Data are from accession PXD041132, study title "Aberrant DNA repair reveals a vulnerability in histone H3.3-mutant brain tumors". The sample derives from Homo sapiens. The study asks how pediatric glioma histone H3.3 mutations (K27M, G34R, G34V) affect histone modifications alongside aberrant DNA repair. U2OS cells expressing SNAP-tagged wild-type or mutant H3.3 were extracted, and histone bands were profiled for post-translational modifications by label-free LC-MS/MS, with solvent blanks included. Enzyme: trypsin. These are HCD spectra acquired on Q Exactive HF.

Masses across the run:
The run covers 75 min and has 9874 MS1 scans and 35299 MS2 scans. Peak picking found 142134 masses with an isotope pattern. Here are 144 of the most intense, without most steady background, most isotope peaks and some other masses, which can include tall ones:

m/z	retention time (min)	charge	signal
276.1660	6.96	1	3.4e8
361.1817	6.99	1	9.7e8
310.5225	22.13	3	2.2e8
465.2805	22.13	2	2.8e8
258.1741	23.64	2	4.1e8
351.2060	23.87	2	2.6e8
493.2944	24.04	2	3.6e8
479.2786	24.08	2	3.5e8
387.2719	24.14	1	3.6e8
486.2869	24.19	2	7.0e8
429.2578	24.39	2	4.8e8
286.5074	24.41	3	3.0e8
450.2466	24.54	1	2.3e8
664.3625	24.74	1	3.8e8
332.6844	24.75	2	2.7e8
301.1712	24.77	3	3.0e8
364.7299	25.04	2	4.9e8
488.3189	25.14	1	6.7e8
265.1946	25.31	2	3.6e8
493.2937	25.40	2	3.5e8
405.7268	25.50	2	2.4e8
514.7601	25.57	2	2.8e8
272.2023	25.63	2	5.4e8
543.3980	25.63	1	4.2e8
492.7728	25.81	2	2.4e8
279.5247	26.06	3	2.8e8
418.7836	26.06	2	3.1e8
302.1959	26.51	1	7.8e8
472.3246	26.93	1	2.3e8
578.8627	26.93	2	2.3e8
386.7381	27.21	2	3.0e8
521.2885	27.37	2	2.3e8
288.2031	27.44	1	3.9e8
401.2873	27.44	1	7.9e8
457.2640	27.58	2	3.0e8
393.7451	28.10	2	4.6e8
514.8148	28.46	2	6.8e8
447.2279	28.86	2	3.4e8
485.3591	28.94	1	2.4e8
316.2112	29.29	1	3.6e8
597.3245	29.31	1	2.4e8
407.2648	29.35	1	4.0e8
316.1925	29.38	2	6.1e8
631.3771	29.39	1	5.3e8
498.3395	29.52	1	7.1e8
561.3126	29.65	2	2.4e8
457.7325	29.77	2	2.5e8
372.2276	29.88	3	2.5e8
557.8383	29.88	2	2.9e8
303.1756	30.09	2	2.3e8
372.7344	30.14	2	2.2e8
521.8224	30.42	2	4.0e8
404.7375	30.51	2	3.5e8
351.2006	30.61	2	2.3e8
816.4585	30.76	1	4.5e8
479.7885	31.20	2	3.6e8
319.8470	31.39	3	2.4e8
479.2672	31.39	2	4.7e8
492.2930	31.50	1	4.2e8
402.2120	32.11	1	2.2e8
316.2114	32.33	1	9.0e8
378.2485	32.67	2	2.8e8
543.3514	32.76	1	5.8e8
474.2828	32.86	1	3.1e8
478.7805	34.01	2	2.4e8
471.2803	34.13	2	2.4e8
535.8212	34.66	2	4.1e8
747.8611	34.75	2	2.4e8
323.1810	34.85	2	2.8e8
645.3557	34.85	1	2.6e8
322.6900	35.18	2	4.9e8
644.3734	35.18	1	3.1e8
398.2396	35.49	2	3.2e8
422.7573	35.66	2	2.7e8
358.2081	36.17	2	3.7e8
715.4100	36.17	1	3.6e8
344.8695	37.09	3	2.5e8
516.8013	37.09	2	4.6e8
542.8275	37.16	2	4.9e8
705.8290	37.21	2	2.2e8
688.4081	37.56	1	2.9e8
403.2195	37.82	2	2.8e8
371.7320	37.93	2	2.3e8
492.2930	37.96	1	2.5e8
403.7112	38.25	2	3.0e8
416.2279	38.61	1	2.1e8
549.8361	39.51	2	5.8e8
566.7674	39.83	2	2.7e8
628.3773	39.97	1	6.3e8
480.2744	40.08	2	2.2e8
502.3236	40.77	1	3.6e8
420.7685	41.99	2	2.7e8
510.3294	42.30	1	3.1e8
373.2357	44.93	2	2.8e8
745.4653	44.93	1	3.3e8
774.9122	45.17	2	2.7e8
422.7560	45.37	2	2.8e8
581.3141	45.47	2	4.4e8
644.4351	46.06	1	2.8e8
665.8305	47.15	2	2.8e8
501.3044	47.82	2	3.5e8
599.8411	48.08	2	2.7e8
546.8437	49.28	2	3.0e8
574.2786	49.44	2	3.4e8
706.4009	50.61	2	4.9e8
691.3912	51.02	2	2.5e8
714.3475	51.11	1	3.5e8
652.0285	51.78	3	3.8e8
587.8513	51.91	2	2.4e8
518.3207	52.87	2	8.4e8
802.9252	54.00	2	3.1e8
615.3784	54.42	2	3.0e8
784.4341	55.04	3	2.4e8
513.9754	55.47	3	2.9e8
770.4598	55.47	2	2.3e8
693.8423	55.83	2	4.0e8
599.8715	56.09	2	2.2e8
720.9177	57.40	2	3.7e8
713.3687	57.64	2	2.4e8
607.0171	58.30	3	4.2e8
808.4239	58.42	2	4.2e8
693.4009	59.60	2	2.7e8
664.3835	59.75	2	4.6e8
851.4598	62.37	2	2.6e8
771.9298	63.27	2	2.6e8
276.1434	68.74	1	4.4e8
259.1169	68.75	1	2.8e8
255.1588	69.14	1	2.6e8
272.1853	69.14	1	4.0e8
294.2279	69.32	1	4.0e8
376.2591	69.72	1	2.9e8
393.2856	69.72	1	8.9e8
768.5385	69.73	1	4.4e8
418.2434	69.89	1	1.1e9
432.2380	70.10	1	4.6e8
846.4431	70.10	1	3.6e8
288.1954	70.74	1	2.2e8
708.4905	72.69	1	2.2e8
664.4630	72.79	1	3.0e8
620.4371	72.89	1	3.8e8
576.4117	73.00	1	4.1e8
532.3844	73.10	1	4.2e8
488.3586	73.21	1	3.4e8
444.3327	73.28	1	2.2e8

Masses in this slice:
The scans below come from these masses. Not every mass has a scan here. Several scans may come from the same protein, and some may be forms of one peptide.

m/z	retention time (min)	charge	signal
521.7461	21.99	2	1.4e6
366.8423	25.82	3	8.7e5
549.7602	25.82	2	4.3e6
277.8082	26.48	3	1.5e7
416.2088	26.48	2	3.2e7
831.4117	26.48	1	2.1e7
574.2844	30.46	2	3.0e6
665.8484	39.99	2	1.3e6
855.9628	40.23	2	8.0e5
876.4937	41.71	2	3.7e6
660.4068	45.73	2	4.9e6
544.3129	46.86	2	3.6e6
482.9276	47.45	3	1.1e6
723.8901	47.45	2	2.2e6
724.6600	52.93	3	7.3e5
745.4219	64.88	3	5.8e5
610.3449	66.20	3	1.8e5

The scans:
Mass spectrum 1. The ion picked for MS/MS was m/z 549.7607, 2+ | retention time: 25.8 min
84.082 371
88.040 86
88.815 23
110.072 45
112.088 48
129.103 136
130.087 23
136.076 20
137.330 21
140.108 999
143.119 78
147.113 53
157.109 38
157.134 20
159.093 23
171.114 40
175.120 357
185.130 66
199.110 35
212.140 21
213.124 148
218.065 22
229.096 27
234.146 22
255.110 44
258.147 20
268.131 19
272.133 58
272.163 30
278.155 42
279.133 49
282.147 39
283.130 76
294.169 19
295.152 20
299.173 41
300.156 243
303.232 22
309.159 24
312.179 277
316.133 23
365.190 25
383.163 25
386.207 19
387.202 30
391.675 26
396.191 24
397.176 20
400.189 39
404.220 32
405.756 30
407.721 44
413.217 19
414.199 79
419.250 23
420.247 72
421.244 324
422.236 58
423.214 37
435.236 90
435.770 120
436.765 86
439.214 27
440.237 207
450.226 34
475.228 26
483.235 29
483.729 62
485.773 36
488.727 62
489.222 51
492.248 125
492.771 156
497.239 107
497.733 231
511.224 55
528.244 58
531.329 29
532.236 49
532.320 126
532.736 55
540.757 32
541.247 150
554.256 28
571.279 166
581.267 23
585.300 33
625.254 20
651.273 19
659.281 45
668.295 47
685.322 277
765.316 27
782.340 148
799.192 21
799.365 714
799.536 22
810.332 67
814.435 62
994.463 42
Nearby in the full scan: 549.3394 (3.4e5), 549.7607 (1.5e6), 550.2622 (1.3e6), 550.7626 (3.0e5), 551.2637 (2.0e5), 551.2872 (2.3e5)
Peak identities: 175.120 is y1 +R; 312.179 is y2 +H; 440.237 is y3 +Q; 571.279 is y4 +M; 685.322 is y5 +N; 799.365 is y6 +N; 400.189 is y6++; 492.248 is y7++ +K[Propionyl]; 300.156 is b2 +DK[Propionyl]; 414.199 is b3 +N; 528.244 is b4 +N; 659.281 is b5 +M; 157.109 is y1-H2O; 294.169 is y2-H2O; 295.152 is y2-NH3; 423.214 is y3-NH3; 554.256 is y4-NH3; 668.295 is y5-NH3; 782.340 is y6-NH3; 391.675 is y6-NH3++; 483.729 is y7-NH3++; 282.147 is b2-H2O; 283.130 is b2-NH3; 396.191 is b3-H2O; 397.176 is b3-NH3; 88.040 is a1; 272.163 is a2; 386.207 is a3; 540.757 is prec-H2O++; 541.247 is prec-NH3++; 229.096 is internal NN; 299.173 is internal K[Propionyl]N; 413.217 is internal K[Propionyl]NN; 110.072 is imm H; 112.088 is imm R-NH3
Best candidate: DK[Propionyl]NNMQHR 0.90

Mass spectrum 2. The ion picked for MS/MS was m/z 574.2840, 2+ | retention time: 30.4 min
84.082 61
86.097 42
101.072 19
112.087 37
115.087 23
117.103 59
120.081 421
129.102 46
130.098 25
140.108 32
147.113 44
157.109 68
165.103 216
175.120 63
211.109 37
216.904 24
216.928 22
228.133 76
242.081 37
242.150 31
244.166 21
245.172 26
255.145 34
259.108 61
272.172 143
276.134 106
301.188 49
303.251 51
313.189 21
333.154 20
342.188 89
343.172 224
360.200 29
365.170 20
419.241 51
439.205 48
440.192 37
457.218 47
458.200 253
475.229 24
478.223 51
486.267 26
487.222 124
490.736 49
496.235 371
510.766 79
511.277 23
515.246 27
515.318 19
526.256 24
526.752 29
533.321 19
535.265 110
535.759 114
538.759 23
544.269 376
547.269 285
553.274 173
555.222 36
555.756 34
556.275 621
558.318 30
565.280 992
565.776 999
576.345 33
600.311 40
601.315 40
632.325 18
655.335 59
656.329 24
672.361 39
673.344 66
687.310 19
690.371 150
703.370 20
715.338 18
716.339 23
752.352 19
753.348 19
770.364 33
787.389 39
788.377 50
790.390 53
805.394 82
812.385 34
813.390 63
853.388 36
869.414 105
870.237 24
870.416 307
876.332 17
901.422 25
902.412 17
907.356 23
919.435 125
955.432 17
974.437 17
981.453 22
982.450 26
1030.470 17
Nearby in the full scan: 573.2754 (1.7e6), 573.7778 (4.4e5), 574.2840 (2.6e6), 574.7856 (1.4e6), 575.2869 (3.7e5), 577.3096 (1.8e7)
Peak identities: 175.120 is y1 +R; 272.172 is y2 +P; 419.241 is y3 +F; 690.371 is y5 +DR; 805.394 is y6 +D; 496.235 is y8++ +AD; 343.172 is b3 +RAD; 458.200 is b4 +D; 365.170 is b6++ +DR; 487.222 is b8++ +FP; 157.109 is y1-H2O; 255.145 is y2-NH3; 558.318 is y4-NH3; 672.361 is y5-H2O; 673.344 is y5-NH3; 787.389 is y6-H2O; 788.377 is y6-NH3; 902.412 is y7-H2O; 974.437 is y8-NH3; 440.192 is b4-H2O; 555.222 is b5-H2O; 955.432 is b8-H2O; 478.223 is b8-H2O++; 565.280 is prec-H2O++; 565.776 is prec-NH3++; 112.087 is imm R-NH3; 120.081 is imm F
Best candidate: RADDDRFPR 0.99
Looks chimeric with: FQGPDNGQGPK [z=2] - 147.113 is y1; 244.166 is y2; 276.134 is b2; 301.188 is y3; 333.154 is b3; 486.267 is y5; 600.311 is y6; 715.338 is y7; 869.414 is y9

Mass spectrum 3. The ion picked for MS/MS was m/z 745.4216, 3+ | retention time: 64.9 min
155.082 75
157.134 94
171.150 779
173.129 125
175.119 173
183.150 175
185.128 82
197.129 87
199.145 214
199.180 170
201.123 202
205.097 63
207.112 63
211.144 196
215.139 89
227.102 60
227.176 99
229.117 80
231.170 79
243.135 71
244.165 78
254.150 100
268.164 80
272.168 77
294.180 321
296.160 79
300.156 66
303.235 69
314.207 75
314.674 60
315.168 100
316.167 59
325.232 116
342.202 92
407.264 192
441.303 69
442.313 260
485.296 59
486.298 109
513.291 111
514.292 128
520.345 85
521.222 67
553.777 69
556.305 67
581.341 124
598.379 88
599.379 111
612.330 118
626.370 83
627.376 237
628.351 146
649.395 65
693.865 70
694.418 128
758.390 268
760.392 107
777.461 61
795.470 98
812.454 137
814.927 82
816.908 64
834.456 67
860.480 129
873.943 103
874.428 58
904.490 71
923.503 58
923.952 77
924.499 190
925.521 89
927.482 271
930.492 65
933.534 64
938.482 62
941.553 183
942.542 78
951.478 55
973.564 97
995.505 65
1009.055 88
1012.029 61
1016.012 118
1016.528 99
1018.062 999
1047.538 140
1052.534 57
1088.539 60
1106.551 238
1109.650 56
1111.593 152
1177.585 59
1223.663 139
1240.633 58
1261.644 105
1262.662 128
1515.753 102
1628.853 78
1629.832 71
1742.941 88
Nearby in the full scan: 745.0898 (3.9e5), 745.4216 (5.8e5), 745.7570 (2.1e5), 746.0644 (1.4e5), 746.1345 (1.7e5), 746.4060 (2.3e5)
Peak identities: 294.180 is y2 +FK; 407.264 is y3 +L; 520.345 is y4 +I; 649.395 is y5 +E; 812.454 is y6 +Y; 927.482 is y7 +D; 1111.593 is y8 +K[Propionyl]; 556.305 is y8++; 1240.633 is y9 +E; 1018.062 is y16++; 199.145 is b2 +VV; 1009.055 is y16-H2O++; 171.150 is a2; 342.202 is internal LDL; 521.222 is internal DYEI; 581.341 is internal PVRLD
Best candidate: VVPVRLDLTEK[Propionyl]DYEILFK at M+1 0.90

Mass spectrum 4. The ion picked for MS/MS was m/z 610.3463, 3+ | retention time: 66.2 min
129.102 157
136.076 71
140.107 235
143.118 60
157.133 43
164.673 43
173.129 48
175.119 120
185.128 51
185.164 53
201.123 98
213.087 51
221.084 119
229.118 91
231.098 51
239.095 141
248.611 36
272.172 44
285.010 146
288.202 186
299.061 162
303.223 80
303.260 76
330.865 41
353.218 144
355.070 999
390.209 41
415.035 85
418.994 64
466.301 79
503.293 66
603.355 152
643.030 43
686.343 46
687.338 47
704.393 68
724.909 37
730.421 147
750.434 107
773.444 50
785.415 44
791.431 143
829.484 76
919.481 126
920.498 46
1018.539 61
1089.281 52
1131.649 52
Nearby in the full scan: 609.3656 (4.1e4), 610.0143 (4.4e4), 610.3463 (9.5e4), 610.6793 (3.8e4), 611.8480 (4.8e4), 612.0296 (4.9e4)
Peak identities: 175.119 is y1 +R; 288.202 is y2 +L; 603.355 is y5 +LSD; 704.393 is y6 +T; 791.431 is y7 +S; 919.481 is y8 +Q; 1018.539 is y9 +V; 1131.649 is y10 +L; 231.098 is b2 +ET; 213.087 is b2-H2O; 353.218 is internal PAK[Propionyl]; 466.301 is internal IPAK[Propionyl]
Best candidate: ETIPAK[Propionyl]LVQSTLSDLR at M+2 0.90

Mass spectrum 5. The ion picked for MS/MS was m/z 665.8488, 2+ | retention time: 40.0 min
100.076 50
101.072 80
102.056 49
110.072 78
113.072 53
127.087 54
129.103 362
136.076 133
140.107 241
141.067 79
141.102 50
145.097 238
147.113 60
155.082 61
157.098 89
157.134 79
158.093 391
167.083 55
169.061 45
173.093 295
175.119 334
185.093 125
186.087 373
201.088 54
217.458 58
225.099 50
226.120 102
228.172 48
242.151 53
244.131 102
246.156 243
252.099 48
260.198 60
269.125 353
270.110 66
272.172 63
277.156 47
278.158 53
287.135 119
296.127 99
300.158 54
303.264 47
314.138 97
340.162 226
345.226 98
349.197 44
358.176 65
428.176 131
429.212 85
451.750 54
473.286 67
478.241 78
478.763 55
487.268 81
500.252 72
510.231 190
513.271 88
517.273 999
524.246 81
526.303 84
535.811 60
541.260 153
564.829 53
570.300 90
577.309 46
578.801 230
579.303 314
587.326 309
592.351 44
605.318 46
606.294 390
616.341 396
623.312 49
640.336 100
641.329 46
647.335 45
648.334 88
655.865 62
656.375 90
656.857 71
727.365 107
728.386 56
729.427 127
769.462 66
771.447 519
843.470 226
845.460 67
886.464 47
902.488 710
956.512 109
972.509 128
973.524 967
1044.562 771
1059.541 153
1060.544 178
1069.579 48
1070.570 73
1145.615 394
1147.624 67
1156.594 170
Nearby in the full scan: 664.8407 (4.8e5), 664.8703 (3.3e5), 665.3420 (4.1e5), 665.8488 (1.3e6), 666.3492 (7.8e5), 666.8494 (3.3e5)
Peak identities: 175.119 is y1 +R; 246.156 is y2 +A; 345.226 is y3 +V; 473.286 is y4 +Q; 587.326 is y5 +N; 771.447 is y6 +K[Propionyl]; 902.488 is y7 +M; 451.750 is y7++; 973.524 is y8 +A; 487.268 is y8++; 1044.562 is y9 +A; 1145.615 is y10 +T; 186.087 is b2 +NA; 287.135 is b3 +T; 358.176 is b4 +A; 429.212 is b5 +A; 1156.594 is b11; 578.801 is b11++; 570.300 is y5-NH3; 956.512 is y8-NH3; 169.061 is b2-NH3; 269.125 is b3-H2O; 270.110 is b3-NH3; 340.162 is b4-H2O; 158.093 is a2; 145.097 is internal AT-CO; 155.082 is internal AT-H2O; 173.093 is internal AT; 226.120 is internal ATA-H2O; 244.131 is internal ATA; 526.303 is internal K[Propionyl]NQV; 101.072 is imm Q; 579.303 is b11++ isotope
Best candidate: NATAAMK[Propionyl]NQVAR 0.90

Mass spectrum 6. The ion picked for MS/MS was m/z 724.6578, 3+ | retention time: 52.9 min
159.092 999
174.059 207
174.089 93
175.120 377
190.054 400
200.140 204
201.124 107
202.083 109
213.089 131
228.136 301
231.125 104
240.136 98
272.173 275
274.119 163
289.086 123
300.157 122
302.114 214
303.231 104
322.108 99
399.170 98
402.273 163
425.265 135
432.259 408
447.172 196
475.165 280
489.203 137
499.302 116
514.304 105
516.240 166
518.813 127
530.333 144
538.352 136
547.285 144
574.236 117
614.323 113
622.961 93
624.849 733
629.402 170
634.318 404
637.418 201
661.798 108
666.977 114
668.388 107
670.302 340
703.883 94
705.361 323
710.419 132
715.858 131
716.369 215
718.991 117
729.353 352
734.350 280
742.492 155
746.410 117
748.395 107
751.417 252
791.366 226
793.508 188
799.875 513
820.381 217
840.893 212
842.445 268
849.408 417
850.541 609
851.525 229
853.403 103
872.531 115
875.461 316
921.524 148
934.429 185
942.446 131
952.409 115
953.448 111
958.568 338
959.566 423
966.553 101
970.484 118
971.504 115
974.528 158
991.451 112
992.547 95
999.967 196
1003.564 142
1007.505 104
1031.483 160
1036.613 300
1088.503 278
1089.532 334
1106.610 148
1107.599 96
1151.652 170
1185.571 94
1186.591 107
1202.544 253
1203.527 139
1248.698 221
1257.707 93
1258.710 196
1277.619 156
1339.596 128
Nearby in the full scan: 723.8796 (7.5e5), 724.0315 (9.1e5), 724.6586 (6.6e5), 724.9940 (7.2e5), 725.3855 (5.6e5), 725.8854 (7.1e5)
Peak identities: 175.120 is y1 +R; 432.259 is y4 +GTV; 547.285 is y5 +D; 634.318 is y6 +S; 705.361 is y7 +A; 820.381 is y8 +D; 934.429 is y9 +N; 1031.483 is y10 +P; 516.240 is y10++; 1088.503 is y11 +G; 1202.544 is y12 +N; 1339.596 is y13 +H; 670.302 is y13++; 734.350 is y14++ +K; 799.875 is y15++ +M; 849.408 is y16++ +V; 942.446 is y17++ +W; 999.967 is y18++ +D; 666.977 is y18+++; 174.059 is b1 +[Acetyl]-M; 289.086 is b2 +D; 475.165 is b3 +W; 574.236 is b4 +V; 661.798 is y13-NH3++; 791.366 is y15-NH3++; 840.893 is y16-NH3++; 991.451 is y18-NH3++; 952.409 is b7-H2O; 447.172 is a3; 718.991 is prec-NH3+++; 159.092 is imm W
Best candidate: [Acetyl]-MDWVMKHNGPNDASDGTVR 0.99

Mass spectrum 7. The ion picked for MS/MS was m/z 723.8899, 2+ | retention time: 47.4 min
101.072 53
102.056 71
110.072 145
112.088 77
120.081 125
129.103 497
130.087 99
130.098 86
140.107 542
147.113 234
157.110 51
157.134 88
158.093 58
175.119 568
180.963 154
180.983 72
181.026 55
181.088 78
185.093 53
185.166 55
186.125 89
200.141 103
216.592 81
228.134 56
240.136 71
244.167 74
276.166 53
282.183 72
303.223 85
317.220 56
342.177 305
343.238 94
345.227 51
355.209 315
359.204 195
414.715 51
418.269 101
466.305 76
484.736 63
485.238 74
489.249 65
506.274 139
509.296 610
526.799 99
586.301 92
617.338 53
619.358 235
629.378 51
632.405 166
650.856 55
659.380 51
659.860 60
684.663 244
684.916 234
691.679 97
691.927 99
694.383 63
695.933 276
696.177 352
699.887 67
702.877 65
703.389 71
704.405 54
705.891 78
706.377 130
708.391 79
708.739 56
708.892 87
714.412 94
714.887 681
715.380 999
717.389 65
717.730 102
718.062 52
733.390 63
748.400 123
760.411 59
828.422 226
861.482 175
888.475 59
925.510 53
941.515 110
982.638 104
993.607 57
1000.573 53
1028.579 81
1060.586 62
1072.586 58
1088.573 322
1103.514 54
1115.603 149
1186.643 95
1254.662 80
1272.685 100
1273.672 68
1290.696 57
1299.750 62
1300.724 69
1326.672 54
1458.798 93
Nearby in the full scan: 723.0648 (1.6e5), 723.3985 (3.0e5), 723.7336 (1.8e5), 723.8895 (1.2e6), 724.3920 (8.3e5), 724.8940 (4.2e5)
Peak identities: 175.119 is y1 +R; 359.204 is y3 +PS; 506.274 is y4 +F; 619.358 is y5 +I; 748.400 is y6 +E; 861.482 is y7 +I; 509.296 is y8++ +R; 586.301 is b5; 828.422 is b7 +IE; 414.715 is b7++; 941.515 is b8 +I; 1088.573 is b9 +F; 157.110 is y1-H2O; 158.093 is y1-NH3; 342.177 is y3-NH3; 489.249 is y4-NH3; 650.856 is y11-NH3++; 1254.662 is b11-H2O; 102.056 is a1; 1060.586 is a9; 714.887 is prec-H2O++; 715.380 is prec-NH3++; 185.093 is internal PS; 186.125 is internal GK; 112.088 is imm R-NH3; 120.081 is imm F
Best candidate: [Acetyl]-SGKDRIEIFPSR 0.99

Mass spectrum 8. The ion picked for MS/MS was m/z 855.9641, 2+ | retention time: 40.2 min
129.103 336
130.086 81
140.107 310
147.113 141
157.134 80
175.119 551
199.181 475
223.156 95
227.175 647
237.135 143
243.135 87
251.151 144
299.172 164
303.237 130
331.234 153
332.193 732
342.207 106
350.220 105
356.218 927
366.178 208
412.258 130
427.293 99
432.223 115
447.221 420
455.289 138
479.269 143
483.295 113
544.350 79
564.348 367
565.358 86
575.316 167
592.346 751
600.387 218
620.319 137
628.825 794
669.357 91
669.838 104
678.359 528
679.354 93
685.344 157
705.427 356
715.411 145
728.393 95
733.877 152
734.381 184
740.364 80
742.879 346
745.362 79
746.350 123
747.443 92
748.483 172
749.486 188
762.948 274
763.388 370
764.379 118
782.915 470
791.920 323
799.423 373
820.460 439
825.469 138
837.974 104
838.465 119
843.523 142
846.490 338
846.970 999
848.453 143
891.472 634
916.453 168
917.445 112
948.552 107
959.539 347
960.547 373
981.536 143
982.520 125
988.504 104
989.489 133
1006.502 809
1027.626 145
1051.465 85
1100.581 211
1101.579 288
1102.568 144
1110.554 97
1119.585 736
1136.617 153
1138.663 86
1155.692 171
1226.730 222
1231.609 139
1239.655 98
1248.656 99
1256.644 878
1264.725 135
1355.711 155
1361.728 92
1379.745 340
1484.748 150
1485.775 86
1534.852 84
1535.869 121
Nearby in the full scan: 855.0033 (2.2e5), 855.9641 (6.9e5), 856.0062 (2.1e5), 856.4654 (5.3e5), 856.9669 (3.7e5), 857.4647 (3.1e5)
Peak identities: 147.113 is y1 +K; 332.193 is y3 +GQ; 447.221 is y4 +D; 575.316 is y5 +K; 891.472 is y8 +KGM; 1006.502 is y9 +D; 1119.585 is y10 +I; 1256.644 is y11 +H; 628.825 is y11++; 1355.711 is y12 +V; 678.359 is y12++; 1484.748 is y13 +E; 742.879 is y13++; 799.423 is y14++ +L; 227.175 is b2 +IL; 356.218 is b3 +E; 455.289 is b4 +V; 592.346 is b5 +H; 705.427 is b6 +I; 820.460 is b7 +D; 948.552 is b8 +K; 1136.617 is b10 +GM; 1379.745 is b12 +KD; 782.915 is b14++ +GQ; 129.103 is y1-H2O; 130.086 is y1-NH3; 745.362 is y7-H2O; 746.350 is y7-NH3; 1101.579 is y10-H2O; 669.357 is y12-H2O++; 733.877 is y13-H2O++; 1361.728 is b12-H2O; 199.181 is a2; 427.293 is a4; 564.348 is a5; 223.156 is internal HI-CO; 237.135 is internal VH; 243.135 is internal LE; 251.151 is internal HI; 350.220 is internal VHI; 366.178 is internal EVH; 734.381 is y13-H2O++ isotope
Best candidate: ILEVHIDKGMKDGQK 0.99

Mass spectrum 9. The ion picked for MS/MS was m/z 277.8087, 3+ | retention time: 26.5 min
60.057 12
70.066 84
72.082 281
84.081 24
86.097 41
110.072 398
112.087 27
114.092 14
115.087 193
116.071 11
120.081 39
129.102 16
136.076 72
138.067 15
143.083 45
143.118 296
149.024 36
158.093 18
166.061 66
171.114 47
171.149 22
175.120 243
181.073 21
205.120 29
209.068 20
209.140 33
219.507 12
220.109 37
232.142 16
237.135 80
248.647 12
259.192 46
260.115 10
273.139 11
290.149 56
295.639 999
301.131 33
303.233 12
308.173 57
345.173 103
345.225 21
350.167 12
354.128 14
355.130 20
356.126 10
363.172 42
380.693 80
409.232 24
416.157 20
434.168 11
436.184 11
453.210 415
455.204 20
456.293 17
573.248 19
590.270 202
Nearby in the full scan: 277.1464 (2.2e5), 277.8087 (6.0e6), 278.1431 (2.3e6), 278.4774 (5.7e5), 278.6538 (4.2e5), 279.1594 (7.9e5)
Peak identities: 175.120 is y1 +R; 290.149 is y2 +D; 453.210 is y3 +Y; 590.270 is y4 +H; 295.639 is y4++; 345.173 is y5++ +V; 380.693 is y6++ +A; 143.083 is b2 +AA; 158.093 is y1-NH3; 436.184 is y3-NH3; 573.248 is y4-NH3; 115.087 is a2; 143.118 is internal AV-CO; 171.114 is internal AV; 209.140 is internal VH-CO; 237.135 is internal VH; 301.131 is internal HY; 308.173 is internal AVH; 416.157 is internal HYD; 72.082 is imm V; 110.072 is imm H; 112.087 is imm R-NH3; 136.076 is imm Y
Best candidate: AAVHYDR 0.99

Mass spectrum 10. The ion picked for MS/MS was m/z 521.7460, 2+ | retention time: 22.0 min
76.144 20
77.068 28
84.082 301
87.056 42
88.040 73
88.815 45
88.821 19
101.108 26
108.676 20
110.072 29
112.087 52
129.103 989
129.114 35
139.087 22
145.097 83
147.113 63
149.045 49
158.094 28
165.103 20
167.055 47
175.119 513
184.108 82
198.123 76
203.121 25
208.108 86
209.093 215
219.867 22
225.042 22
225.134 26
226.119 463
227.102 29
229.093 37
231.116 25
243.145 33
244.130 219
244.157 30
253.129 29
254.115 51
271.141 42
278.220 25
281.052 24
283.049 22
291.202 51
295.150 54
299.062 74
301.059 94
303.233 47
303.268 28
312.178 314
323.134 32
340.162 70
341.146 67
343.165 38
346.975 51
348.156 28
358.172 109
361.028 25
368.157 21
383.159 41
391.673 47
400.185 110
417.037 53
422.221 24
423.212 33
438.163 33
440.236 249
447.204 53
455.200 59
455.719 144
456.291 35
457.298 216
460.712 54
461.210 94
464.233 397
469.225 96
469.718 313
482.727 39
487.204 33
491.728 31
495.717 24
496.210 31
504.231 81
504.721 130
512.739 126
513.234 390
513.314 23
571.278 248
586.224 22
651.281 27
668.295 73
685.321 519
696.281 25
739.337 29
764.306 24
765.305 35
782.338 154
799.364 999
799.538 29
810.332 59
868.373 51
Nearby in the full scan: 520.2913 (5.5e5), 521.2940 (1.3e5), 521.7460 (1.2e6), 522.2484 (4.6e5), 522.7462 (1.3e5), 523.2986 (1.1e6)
Against scan 1, the neutral mass is about 56.03 Da lighter. Shared peaks include that scan's y1, y2, y3, y4, y5, y6 and y6++. Shifted by that mass, divided by the ion's charge: that scan's b2 to 244.130, b3 to 358.172, y7++ to 464.233.
Peak identities: 175.119 is y1 +R; 312.178 is y2 +H; 440.236 is y3 +Q; 571.278 is y4 +M; 685.321 is y5 +N; 343.165 is y5++; 799.364 is y6 +N; 400.185 is y6++; 464.233 is y7++ +K; 244.130 is b2 +DK; 358.172 is b3 +N; 868.373 is b7; 158.094 is y1-NH3; 295.150 is y2-NH3; 423.212 is y3-NH3; 668.295 is y5-NH3; 782.338 is y6-NH3; 391.673 is y6-NH3++; 455.719 is y7-NH3++; 226.119 is b2-H2O; 227.102 is b2-NH3; 340.162 is b3-H2O; 341.146 is b3-NH3; 586.224 is b5-NH3; 88.040 is a1; 512.739 is prec-H2O++; 513.234 is prec-NH3++; 229.093 is internal NN; 243.145 is internal KN; 84.082 is imm K-NH3; 87.056 is imm N; 101.108 is imm K; 110.072 is imm H; 112.087 is imm R-NH3; 129.114 is imm R
Best candidate: DKNNMQHR 0.99

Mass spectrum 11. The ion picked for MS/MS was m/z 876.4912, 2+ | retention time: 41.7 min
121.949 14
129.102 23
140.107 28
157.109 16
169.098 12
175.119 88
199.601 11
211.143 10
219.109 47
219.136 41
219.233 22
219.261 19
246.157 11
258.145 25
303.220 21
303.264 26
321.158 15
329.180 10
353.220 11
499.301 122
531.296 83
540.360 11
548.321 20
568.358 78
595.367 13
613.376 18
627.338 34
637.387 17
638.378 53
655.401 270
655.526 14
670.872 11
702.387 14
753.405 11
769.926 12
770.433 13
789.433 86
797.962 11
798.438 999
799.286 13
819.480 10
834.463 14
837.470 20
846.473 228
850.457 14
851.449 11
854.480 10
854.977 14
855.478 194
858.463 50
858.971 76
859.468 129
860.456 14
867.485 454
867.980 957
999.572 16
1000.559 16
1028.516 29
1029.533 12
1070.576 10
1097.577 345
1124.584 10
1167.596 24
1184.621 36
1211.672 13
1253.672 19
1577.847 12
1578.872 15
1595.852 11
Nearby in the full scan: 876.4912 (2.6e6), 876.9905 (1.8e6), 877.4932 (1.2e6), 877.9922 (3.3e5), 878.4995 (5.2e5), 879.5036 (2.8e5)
Peak identities: 175.119 is y1 +R; 499.301 is y5; 655.401 is y6 +R; 770.433 is y7 +D; 1184.621 is y11; 670.872 is y12++ +R; 568.358 is b5; 819.480 is b8 +PGP; 1097.577 is b10 +YD; 1253.672 is b11 +R; 627.338 is b11++; 1577.847 is b15; 789.433 is b15++; 157.109 is y1-H2O; 638.378 is y6-NH3; 753.405 is y7-NH3; 1167.596 is y11-NH3; 540.360 is a5; 867.485 is prec-H2O++; 867.980 is prec-NH3++; 211.143 is internal PI
Best candidate: LLGQRPGPYDRPIGGR 0.90

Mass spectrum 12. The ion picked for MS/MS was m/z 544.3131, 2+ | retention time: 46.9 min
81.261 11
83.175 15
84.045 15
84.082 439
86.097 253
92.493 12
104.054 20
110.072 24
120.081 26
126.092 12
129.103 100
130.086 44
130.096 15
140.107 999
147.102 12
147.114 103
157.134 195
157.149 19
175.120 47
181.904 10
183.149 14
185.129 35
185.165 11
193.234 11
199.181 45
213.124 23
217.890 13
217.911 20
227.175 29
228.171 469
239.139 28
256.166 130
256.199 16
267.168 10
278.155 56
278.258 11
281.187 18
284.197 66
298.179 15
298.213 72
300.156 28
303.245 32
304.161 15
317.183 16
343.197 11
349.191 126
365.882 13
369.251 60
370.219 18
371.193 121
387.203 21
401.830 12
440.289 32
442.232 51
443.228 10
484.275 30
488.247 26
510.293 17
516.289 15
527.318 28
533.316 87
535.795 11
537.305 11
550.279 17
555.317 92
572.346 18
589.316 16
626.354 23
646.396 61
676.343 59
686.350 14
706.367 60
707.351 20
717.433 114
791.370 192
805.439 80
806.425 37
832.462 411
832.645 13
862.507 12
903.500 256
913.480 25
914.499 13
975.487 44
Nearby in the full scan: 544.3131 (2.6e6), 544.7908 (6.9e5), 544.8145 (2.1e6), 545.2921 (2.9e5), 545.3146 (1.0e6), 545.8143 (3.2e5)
Peak identities: 147.114 is y1 +K; 278.155 is y2 +M; 349.191 is y3 +A; 533.316 is y4 +K[Propionyl]; 646.396 is y5 +L; 717.433 is y6 +A; 832.462 is y7 +D; 903.500 is y8 +A; 256.166 is b2 +K[Propionyl]A; 371.193 is b3 +D; 442.232 is b4 +A; 555.317 is b5 +L; 370.219 is b6++ +K[Propionyl]; 129.103 is y1-H2O; 130.086 is y1-NH3; 516.289 is y4-NH3; 239.139 is b2-NH3; 537.305 is b5-H2O; 157.134 is a1; 228.171 is a2; 343.197 is a3; 527.318 is a5; 535.795 is prec-NH3++; 185.129 is internal AL; 298.213 is internal LK[Propionyl]; 300.156 is internal DAL; 369.251 is internal ALK[Propionyl]; 440.289 is internal ALK[Propionyl]A; 484.275 is internal DALK[Propionyl]; 84.082 is imm K-NH3; 86.097 is imm L/I; 104.054 is imm M
Best candidate: K[Propionyl]ADALK[Propionyl]AMK 0.85

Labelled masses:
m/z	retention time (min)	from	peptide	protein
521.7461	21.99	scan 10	DKNNMQHR	HNRNPH3
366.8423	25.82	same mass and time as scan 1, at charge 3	DK[Propionyl]NNMQHR	HNRNPH3
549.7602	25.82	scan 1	DK[Propionyl]NNMQHR	HNRNPH3
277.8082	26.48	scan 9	AAVHYDR	ALYREF
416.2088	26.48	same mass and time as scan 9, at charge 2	AAVHYDR	ALYREF
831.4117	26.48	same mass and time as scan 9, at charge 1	AAVHYDR	ALYREF
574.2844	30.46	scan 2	RADDDRFPR	EIF3A
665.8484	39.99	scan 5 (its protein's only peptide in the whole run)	NATAAMK[Propionyl]NQVAR	RUNX1 (rests on one peptide)
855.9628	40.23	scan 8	ILEVHIDKGMKDGQK	DNAJA1
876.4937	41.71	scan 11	LLGQRPGPYDRPIGGR	HNRNPH3
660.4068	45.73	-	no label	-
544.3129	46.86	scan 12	K[Propionyl]ADALK[Propionyl]AMK	ALYREF
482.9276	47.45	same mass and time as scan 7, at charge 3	[Acetyl]-SGKDRIEIFPSR	ATP6V1D
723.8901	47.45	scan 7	[Acetyl]-SGKDRIEIFPSR	ATP6V1D
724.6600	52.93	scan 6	[Acetyl]-MDWVMKHNGPNDASDGTVR	HNRNPH3
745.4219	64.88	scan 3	VVPVRLDLTEK[Propionyl]DYEILFK at M+1	GGH
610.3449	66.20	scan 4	ETIPAK[Propionyl]LVQSTLSDLR at M+2	SRXN1

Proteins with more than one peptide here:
- Scans 1, 6, 10 and 11: 3 peptides of Heterogeneous nuclear ribonucleoprotein H3 (HNRNPH3, P31942). These scans cover residues 1-19, 106-121 and 254-261 of its 346 residues.
- Scans 9 and 12: 2 peptides of THO complex subunit 4 (ALYREF, Q86V81). These scans cover residues 135-141 and 156-164 of its 257 residues.